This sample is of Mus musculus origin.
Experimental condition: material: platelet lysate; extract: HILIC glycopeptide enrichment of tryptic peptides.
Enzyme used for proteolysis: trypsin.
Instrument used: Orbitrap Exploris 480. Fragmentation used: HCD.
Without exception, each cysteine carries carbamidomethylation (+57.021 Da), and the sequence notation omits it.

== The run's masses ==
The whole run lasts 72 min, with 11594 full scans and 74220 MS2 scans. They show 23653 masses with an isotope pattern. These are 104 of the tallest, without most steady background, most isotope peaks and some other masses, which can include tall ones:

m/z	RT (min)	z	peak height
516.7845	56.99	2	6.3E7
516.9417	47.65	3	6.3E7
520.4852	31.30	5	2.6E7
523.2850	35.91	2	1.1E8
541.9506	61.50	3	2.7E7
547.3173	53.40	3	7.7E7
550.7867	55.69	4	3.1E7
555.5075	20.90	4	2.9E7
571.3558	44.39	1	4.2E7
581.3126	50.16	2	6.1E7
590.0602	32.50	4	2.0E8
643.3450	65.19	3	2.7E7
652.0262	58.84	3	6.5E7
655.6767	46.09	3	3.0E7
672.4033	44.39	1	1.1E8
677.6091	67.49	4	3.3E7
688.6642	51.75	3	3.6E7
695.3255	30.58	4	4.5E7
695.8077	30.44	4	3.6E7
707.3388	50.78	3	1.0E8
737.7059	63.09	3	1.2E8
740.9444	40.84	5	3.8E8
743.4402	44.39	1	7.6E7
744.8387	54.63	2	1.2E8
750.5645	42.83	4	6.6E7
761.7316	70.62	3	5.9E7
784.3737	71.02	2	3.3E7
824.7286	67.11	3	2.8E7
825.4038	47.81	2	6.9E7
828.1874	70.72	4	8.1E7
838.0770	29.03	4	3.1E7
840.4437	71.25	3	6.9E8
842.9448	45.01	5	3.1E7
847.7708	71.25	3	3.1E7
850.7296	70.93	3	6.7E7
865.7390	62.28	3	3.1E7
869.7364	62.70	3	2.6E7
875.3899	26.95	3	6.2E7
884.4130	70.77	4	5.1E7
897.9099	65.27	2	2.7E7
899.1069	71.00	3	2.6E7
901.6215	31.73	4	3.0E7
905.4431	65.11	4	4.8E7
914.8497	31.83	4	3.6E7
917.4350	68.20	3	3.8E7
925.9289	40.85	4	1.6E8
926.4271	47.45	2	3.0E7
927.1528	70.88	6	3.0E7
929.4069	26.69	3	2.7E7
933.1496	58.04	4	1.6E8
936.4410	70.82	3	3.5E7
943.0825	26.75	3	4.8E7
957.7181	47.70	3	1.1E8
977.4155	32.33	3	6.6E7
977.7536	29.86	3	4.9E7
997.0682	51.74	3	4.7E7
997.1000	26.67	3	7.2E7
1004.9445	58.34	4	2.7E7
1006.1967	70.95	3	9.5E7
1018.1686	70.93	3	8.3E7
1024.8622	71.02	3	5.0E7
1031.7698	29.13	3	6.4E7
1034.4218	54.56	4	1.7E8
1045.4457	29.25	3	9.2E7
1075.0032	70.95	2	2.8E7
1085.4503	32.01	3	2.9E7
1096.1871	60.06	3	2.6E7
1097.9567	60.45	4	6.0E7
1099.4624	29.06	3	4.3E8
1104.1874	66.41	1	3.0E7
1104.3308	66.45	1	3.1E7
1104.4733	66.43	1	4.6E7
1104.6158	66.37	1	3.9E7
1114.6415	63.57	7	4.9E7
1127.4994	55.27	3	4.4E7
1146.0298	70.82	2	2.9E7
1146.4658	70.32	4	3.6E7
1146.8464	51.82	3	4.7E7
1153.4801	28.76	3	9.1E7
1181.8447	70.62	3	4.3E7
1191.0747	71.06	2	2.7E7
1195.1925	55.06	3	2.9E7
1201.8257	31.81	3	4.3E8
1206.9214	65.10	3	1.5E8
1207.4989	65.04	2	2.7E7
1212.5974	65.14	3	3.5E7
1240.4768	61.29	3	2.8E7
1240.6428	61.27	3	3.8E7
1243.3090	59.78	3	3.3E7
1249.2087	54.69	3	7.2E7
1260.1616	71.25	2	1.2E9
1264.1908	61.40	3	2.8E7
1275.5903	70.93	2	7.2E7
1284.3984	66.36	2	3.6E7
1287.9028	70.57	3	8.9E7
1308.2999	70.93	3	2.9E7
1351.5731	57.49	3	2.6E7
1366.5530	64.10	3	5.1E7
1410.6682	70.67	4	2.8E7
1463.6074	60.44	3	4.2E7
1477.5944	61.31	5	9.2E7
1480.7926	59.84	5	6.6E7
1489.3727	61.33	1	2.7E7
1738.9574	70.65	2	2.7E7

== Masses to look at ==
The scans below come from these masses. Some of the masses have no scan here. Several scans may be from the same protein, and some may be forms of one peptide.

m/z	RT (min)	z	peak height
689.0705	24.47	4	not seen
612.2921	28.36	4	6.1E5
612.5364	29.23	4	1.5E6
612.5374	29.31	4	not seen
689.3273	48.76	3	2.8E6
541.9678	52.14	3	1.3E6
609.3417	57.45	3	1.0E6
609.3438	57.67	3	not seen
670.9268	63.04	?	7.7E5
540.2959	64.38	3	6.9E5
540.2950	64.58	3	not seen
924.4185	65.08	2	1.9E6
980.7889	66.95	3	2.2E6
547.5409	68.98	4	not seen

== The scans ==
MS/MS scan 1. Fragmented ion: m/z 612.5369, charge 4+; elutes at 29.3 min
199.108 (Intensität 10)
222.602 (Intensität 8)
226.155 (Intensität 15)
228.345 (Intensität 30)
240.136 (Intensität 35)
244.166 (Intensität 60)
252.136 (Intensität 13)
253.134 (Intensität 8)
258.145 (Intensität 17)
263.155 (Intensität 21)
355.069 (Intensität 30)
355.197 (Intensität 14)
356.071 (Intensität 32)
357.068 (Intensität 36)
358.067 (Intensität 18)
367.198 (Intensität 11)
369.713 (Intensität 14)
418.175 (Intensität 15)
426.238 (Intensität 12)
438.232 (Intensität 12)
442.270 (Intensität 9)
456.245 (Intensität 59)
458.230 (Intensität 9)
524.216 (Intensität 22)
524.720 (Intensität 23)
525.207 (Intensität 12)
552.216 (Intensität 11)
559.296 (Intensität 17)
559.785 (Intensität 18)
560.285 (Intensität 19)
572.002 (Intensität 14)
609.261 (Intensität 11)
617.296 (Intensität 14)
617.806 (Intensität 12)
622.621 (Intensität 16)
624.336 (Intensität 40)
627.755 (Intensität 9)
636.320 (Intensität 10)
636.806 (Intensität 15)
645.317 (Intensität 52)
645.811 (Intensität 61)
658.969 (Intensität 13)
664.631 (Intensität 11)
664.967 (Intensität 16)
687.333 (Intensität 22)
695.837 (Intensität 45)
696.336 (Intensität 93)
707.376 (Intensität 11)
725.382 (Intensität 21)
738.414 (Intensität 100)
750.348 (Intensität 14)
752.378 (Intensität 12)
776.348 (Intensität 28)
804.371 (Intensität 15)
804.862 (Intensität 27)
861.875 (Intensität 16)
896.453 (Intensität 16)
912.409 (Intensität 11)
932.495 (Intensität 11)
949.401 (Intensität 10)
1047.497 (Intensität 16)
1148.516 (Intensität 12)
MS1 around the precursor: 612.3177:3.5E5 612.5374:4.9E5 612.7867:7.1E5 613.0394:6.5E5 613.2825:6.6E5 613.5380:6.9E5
Putative peptide: KEPTPATNGCTGDAN(deam)GHPQAPTPK
Reliability: high, 95%
Labelled peaks: 199.108 = int PT, 226.155 = y2-H2O, 240.136 = b2-H2O, 244.166 = y2, 258.145 = b2, 355.197 = b3, 367.198 = int PTPA, 369.713 = y7++, 438.232 = y8++, 442.270 = y4, 456.245 = b4, 458.230 = y9-NH3++, 559.785 = y11++, 560.285 = y11++ 13C, 617.296 = y12++, 624.336 = b6, 636.806 = y13-H2O++, 645.811 = y13++, 664.631 = y20+++, 664.967 = y20+++ 13C, 687.333 = y14-H2O++, 696.336 = y14++, 707.376 = b7-H2O, 725.382 = b7, 738.414 = y7, 776.348 = y15++, 804.862 = y16++, 861.875 = y17++, 896.453 = b9, 912.409 = y18++, 932.495 = y9

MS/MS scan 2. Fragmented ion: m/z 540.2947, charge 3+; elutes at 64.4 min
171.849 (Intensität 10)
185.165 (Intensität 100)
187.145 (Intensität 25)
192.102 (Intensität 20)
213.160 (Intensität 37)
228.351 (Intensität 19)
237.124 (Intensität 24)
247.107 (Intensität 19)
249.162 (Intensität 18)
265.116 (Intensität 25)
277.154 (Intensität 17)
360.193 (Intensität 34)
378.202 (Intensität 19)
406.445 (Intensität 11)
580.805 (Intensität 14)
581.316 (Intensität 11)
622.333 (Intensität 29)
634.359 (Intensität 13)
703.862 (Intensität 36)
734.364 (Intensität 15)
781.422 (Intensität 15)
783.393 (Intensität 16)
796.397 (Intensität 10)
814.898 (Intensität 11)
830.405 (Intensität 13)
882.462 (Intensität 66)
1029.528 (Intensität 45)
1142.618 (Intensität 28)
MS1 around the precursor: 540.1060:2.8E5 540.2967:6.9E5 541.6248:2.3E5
Putative peptide: VLYTLFTKYKDVE
Reliability: very high, 99%
Labelled peaks: 185.165 = a2, 213.160 = b2, 249.162 = int LY-CO, 277.154 = int LY, 360.193 = int LYT-H2O, 378.202 = int LYT, 622.333 = y10++, 703.862 = y11++, 781.422 = y6, 882.462 = y7, 1029.528 = y8, 1142.618 = y9

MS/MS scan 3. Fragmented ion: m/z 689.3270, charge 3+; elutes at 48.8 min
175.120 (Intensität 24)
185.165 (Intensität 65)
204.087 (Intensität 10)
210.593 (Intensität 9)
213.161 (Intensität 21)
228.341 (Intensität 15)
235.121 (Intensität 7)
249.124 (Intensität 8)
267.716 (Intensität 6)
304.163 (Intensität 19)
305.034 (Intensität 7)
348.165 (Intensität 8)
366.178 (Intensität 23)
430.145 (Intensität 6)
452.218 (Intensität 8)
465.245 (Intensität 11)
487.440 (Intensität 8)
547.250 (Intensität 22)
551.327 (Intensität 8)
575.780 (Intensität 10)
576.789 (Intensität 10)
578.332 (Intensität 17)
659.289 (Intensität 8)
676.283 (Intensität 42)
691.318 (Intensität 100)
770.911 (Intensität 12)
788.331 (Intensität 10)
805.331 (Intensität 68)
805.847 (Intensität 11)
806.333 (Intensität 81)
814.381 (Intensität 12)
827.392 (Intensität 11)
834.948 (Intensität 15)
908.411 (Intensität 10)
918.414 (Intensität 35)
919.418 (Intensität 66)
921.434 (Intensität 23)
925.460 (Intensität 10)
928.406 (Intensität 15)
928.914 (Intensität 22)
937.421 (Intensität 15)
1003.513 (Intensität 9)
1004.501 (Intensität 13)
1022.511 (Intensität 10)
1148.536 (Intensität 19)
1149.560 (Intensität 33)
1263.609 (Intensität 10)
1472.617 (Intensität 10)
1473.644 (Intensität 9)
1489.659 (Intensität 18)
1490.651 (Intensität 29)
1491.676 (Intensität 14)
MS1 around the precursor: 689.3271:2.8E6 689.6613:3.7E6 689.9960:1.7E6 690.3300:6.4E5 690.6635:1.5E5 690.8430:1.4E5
Putative peptide: LVDIHPEDTQLEENEER
Reliability: very high, 99%
Labelled peaks: 175.120 = y1, 185.165 = a2, 213.161 = b2, 304.163 = y2, 366.178 = int DIH, 465.245 = int VDIH, 547.250 = y4, 578.332 = b5, 805.331 = y6, 918.414 = y7, 937.421 = b16-H2O++

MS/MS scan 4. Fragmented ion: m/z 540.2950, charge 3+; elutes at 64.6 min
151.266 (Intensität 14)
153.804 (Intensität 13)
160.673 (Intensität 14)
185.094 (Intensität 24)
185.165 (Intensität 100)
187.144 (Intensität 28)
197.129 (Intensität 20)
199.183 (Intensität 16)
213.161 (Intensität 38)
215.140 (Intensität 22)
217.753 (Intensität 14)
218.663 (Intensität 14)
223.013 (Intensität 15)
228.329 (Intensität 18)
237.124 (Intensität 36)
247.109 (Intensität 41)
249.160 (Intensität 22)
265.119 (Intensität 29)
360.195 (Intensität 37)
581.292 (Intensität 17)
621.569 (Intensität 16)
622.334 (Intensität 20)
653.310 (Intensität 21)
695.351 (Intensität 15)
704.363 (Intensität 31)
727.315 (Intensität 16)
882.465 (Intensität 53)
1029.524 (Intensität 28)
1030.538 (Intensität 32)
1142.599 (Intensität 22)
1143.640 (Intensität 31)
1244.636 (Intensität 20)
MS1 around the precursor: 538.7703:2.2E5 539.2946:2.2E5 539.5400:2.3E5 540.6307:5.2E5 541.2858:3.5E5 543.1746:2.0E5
Same precursor as scan 2 and at about the same time. The peaks in common include that scan's b2, y7, y8, y9 and y10++.
Putative peptide: VLYTLFTKYKDVE
Reliability: very high, 99%
Labelled peaks: 185.165 = a2, 213.161 = b2, 622.334 = y10++, 653.310 = y5, 695.351 = y11-NH3++, 882.465 = y7, 1029.524 = y8, 1142.599 = y9

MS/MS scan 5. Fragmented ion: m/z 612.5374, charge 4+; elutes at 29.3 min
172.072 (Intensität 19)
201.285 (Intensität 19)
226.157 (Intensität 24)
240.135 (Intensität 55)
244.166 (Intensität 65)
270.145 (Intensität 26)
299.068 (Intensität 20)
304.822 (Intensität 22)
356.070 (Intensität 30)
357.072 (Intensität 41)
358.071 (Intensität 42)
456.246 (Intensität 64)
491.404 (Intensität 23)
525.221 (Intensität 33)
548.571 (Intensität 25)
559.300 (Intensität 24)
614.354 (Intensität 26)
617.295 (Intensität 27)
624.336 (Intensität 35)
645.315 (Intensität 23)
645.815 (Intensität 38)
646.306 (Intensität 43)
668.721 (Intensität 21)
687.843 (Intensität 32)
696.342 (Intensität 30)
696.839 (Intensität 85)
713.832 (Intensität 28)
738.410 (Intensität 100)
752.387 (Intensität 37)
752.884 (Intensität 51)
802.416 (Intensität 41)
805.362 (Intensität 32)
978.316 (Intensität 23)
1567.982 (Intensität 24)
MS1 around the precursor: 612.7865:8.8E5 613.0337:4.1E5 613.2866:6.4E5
Same precursor as scan 1 and at about the same time. The peaks in common include scan 1's b4, b6, y2, y7, y12++, y13++ and y14++.
Putative peptide: KEPTPATNGCTGDAN(deam)GHPQAPTPK
Reliability: low, 55%
Competing matches: KEPTPATN(deam)GCTGDANGHPQAPTPK (very low, 20%); other (very low, 25%)
Labelled peaks (best match): 226.157 = y2-H2O, 240.135 = b2-H2O, 244.166 = y2, 270.145 = int TPA, 456.246 = b4, 617.295 = y12++, 624.336 = b6, 645.815 = y13++, 696.342 = y14++, 738.410 = y7

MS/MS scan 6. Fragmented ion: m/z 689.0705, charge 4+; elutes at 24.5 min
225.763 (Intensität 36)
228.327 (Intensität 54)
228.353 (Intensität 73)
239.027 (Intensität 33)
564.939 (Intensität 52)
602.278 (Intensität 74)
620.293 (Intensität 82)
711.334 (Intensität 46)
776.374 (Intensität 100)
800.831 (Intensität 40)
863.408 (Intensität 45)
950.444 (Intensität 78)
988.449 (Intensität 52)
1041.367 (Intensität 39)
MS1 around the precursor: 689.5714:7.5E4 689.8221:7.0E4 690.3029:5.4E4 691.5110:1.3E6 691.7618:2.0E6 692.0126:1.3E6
Putative peptide: (ac)-AADKPADQGAEKHEGAGQSSGVTDQEK
Reliability: low, 60%
Competing matches: other (low, 40%)
Labelled peaks: 602.278 = y5-H2O, 620.293 = y5, 711.334 = b7, 776.374 = y7, 863.408 = y8, 950.444 = y9

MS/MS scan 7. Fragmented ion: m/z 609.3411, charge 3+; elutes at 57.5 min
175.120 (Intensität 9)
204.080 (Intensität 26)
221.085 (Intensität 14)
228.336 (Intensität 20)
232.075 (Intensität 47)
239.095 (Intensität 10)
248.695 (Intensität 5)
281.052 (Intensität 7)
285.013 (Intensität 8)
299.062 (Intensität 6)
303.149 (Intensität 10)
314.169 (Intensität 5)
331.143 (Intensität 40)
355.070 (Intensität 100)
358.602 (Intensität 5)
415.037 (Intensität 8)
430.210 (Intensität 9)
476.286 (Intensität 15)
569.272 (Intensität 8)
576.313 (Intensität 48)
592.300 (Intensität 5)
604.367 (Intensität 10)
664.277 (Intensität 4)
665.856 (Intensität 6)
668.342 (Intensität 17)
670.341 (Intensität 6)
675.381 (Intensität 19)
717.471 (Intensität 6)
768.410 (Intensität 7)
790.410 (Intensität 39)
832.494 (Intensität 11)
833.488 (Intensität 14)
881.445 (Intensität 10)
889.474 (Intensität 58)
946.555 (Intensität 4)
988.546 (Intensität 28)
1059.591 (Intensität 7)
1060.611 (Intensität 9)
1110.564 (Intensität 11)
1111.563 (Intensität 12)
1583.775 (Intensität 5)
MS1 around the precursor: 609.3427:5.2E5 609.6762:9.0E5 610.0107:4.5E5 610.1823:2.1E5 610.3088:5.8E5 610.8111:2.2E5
Putative peptide: ARPEDVVNLDLKSTLR
Reliability: high, 90%
Labelled peaks: 175.120 = y1, 476.286 = y4, 569.272 = b5, 668.342 = b6, 717.471 = y6, 832.494 = y7, 881.445 = b8

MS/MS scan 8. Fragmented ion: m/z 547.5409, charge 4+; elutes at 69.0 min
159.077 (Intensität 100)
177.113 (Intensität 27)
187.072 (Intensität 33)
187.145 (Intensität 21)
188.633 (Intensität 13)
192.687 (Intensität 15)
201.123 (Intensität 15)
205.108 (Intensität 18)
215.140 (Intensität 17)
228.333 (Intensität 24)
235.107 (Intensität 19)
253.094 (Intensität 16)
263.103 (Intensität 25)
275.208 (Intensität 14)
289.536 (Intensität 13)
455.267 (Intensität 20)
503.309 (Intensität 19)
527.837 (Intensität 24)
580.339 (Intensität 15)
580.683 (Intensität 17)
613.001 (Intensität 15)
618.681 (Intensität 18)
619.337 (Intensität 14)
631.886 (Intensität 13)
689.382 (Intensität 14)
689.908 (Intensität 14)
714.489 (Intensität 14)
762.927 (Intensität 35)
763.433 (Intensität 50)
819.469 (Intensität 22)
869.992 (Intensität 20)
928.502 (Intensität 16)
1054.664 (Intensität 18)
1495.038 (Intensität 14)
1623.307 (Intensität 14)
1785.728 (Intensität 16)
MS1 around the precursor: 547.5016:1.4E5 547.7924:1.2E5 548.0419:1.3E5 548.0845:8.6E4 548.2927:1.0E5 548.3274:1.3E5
Putative peptide: DAFDTLFDHAPDKLNLVKK
Reliability: very high, 99%
Labelled peaks: 159.077 = a2, 187.072 = b2, 187.145 = int TL-CO, 215.140 = int TL, 235.107 = int FD-CO, 253.094 = int DH, 263.103 = int FD, 275.208 = y2, 527.837 = y9++, 580.339 = y15+++, 618.681 = y16+++, 631.886 = y11++, 689.382 = y12++, 714.489 = y6, 762.927 = y13++, 763.433 = y13++ 13C, 819.469 = y14++, 869.992 = y15++, 1054.664 = y9

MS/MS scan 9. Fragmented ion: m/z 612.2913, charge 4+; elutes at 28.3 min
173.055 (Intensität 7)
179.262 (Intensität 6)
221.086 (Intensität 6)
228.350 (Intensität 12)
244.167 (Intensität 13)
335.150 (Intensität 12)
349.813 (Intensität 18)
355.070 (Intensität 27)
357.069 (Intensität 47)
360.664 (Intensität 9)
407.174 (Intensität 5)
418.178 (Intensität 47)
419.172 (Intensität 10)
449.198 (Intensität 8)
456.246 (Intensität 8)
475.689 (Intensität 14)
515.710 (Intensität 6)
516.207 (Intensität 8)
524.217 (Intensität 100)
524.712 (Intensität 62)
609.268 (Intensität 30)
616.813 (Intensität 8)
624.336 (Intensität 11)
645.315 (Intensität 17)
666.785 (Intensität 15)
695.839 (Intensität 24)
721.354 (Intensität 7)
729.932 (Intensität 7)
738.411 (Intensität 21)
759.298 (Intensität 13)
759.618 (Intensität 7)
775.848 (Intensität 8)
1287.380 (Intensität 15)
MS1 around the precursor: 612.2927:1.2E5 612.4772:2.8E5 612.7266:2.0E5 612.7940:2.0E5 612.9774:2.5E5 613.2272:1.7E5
Compared with scan 1, the neutral mass is about 0.98 Da lighter. Recurring here: that scan's b4, b6, y2 and y7. Shifted by that mass, divided by the ion's charge: that scan's y12++ to 616.813, y13++ to 645.315, y14++ to 695.839, y15++ to 775.848.
Putative peptide: KEPTPATNGCTGDANGHPQAPTPK
Reliability: high, 90%
Labelled peaks: 244.167 = y2, 456.246 = b4, 616.813 = y12++, 624.336 = b6, 645.315 = y13++, 695.839 = y14++, 738.411 = y7, 775.848 = y15++

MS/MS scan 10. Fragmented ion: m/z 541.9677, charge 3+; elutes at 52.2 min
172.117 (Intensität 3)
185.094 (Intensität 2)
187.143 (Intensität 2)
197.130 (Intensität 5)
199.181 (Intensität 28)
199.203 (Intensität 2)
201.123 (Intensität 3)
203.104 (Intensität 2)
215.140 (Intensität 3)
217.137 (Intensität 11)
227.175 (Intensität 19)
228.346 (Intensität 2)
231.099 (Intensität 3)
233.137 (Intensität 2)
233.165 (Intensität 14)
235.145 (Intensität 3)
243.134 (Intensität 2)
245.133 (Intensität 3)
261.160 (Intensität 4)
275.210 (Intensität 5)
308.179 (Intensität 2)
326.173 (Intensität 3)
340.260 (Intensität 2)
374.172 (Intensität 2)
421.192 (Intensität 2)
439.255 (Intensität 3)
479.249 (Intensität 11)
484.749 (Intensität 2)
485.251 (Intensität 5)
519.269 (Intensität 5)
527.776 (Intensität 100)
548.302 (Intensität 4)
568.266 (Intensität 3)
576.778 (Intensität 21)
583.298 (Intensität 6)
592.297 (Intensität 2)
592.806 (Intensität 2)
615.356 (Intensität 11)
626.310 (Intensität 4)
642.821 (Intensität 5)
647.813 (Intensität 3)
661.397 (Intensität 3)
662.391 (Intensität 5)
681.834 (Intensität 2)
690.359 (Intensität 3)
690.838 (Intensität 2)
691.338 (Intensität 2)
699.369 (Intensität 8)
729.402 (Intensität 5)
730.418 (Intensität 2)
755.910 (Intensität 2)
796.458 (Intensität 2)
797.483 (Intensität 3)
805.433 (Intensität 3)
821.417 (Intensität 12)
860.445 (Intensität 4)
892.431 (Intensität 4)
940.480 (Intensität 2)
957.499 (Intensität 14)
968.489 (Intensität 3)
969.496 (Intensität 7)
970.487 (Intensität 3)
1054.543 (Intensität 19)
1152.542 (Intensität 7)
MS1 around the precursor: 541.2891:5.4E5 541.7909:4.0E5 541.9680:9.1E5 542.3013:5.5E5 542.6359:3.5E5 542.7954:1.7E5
Putative peptide: ILLTEPPMNPTKNR
Reliability: very high, 99%
Labelled peaks: 187.143 = int LT-CO, 197.130 = int LT-H2O, 199.181 = a2, 203.104 = int TE-CO, 215.140 = int LT, 227.175 = b2, 231.099 = int TE, 308.179 = y5++, 340.260 = b3, 479.249 = y8++, 519.269 = y9-NH3++, 527.776 = y9++, 583.298 = y10-H2O++, 592.297 = y10++, 615.356 = y5, 642.821 = y11++, 690.359 = y12-H2O++, 699.369 = y12++, 729.402 = y6, 755.910 = y13++, 860.445 = y7, 940.480 = y8-NH3, 957.499 = y8, 1054.543 = y9

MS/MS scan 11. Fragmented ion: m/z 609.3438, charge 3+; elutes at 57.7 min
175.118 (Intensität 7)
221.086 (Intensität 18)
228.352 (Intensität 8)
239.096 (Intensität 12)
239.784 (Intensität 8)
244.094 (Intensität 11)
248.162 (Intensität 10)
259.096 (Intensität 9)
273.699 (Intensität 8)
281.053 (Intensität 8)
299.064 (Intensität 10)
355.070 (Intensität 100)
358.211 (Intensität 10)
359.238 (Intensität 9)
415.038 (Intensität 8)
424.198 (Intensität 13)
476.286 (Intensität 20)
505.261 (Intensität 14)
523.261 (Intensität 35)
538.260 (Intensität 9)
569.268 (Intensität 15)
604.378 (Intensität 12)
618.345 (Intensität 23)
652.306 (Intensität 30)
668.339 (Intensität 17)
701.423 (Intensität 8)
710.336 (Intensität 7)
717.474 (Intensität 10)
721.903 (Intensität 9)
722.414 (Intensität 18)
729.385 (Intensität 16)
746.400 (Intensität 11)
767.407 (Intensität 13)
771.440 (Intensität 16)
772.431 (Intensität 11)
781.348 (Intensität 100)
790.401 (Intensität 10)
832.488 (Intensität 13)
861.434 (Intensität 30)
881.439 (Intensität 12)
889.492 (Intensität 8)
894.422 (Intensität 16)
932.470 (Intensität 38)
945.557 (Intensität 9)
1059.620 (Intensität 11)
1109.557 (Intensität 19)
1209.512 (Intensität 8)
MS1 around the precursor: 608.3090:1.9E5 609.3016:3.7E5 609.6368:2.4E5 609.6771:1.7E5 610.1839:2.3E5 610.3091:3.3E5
Same precursor as scan 7 and at about the same time. Shared peaks include that scan's b5, b6, b8, y1, y4, y6 and y7.
Putative peptide: ARPEDVVNLDLKSTLR
Reliability: very high, 99%
Labelled peaks: 175.118 = y1, 359.238 = y6++, 476.286 = y4, 569.268 = b5, 604.378 = y5, 668.339 = b6, 717.474 = y6, 767.407 = b7, 832.488 = y7, 881.439 = b8, 945.557 = y8, 1059.620 = y9, 1109.557 = b10

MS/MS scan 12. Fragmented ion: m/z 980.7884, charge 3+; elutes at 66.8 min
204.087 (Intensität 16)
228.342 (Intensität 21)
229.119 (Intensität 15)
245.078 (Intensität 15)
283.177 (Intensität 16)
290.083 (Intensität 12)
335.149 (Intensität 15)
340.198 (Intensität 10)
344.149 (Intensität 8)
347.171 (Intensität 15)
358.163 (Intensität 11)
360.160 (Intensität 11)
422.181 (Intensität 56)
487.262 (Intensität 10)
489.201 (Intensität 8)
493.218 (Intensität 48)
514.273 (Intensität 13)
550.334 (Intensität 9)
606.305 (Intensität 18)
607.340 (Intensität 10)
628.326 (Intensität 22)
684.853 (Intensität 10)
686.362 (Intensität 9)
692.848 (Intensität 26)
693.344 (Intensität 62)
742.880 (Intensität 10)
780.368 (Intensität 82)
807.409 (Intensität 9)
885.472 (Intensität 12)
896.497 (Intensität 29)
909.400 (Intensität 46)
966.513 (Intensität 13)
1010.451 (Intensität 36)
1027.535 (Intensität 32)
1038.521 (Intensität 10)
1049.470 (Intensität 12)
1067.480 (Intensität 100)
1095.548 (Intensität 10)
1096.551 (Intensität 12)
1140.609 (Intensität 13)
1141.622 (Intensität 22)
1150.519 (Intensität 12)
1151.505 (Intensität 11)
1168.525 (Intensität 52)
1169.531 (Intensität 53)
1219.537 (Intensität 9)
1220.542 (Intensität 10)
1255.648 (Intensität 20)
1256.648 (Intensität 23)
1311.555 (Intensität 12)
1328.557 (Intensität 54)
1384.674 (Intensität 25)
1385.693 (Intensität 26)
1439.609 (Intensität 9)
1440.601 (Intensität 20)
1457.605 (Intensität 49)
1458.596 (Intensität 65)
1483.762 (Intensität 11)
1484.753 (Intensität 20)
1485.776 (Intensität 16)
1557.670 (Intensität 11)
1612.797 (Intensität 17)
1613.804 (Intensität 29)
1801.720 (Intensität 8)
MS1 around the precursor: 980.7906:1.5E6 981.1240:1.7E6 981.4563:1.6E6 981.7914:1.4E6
Putative peptide: AAFGPGKGPIMLDEVECTGTESSLASCR
Reliability: very high, 99%
Labelled peaks: 229.119 = int LD, 245.078 = int DE, 283.177 = int PGK, 290.083 = int EC, 335.149 = y2, 340.198 = int GPGK, 347.171 = b4, 358.163 = int LDE, 360.160 = int MLD, 422.181 = y3, 489.201 = int MLDE, 493.218 = y4, 514.273 = b11++, 550.334 = int PGKGPI, 606.305 = y5, 628.326 = b13++, 686.362 = b8, 692.848 = b14++, 693.344 = y6, 780.368 = y7, 896.497 = b10, 909.400 = y8, 1010.451 = y9, 1027.535 = b11, 1049.470 = y10-H2O, 1067.480 = y10, 1140.609 = b12, 1150.519 = y11-H2O, 1151.505 = y11-NH3, 1168.525 = y11, 1169.531 = y11 13C, 1220.542 = y22++, 1255.648 = b13, 1256.648 = b13 13C, 1328.557 = y12, 1384.674 = b14, 1439.609 = y13-H2O, 1457.605 = y13, 1458.596 = y13 13C, 1483.762 = b15, 1484.753 = b15 13C, 1612.797 = b16, 1613.804 = b16 13C

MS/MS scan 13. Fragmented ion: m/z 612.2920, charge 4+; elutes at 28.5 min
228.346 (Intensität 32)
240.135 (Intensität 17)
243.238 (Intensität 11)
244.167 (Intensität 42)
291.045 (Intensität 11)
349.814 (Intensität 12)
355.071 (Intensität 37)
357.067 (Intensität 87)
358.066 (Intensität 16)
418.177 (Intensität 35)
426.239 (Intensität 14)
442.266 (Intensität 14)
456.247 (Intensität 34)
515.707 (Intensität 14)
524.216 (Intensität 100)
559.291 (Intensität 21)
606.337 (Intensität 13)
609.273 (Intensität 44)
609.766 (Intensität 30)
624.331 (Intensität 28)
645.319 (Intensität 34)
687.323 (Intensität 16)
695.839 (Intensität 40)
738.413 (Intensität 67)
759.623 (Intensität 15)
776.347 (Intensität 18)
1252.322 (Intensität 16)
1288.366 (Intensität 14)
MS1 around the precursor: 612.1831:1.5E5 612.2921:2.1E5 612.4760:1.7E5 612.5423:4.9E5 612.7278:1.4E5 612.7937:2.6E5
Same precursor as scan 9 and at about the same time. Recurring here: that scan's b4, b6, y2, y7, y13++ and y14++.
Putative peptide: KEPTPATNGCTGDANGHPQAPTPK
Reliability: high, 90%
Labelled peaks: 240.135 = b2-H2O, 244.167 = y2, 442.266 = y4, 456.247 = b4, 559.291 = y11++, 624.331 = b6, 645.319 = y13++, 687.323 = y14-NH3++, 695.839 = y14++, 738.413 = y7

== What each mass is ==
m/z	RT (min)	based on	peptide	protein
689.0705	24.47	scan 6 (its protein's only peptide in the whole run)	(ac)-AADKPADQGAEKHEGAGQSSGVTDQEK (uncertain)	Cnot10, if the peptide is right (rests on one peptide)
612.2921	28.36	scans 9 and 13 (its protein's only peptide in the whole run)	KEPTPATNGCTGDANGHPQAPTPK	Isyna1 (rests on one peptide)
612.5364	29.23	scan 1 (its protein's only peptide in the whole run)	KEPTPATNGCTGDAN(deam)GHPQAPTPK	Isyna1 (rests on one peptide)
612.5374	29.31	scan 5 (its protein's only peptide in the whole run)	KEPTPATNGCTGDAN(deam)GHPQAPTPK (uncertain)	Isyna1, if the peptide is right (rests on one peptide)
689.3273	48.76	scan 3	LVDIHPEDTQLEENEER	Parvb
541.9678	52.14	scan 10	ILLTEPPMNPTKNR	Actr2
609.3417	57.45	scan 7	ARPEDVVNLDLKSTLR	Parvb
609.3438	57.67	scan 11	ARPEDVVNLDLKSTLR	Parvb
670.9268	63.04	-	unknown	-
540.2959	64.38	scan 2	VLYTLFTKYKDVE	Parvb
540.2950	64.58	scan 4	VLYTLFTKYKDVE	Parvb
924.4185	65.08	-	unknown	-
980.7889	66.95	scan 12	AAFGPGKGPIMLDEVECTGTESSLASCR	Lgals3bp
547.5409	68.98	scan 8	DAFDTLFDHAPDKLNLVKK	Parvb

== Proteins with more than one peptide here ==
- Scans 2, 3, 4, 7, 8 and 11: 4 peptides of Beta-parvin (Parvb, Q9ES46). These scans cover residues 58-74, 241-259 and 337-365 of its 365 residues.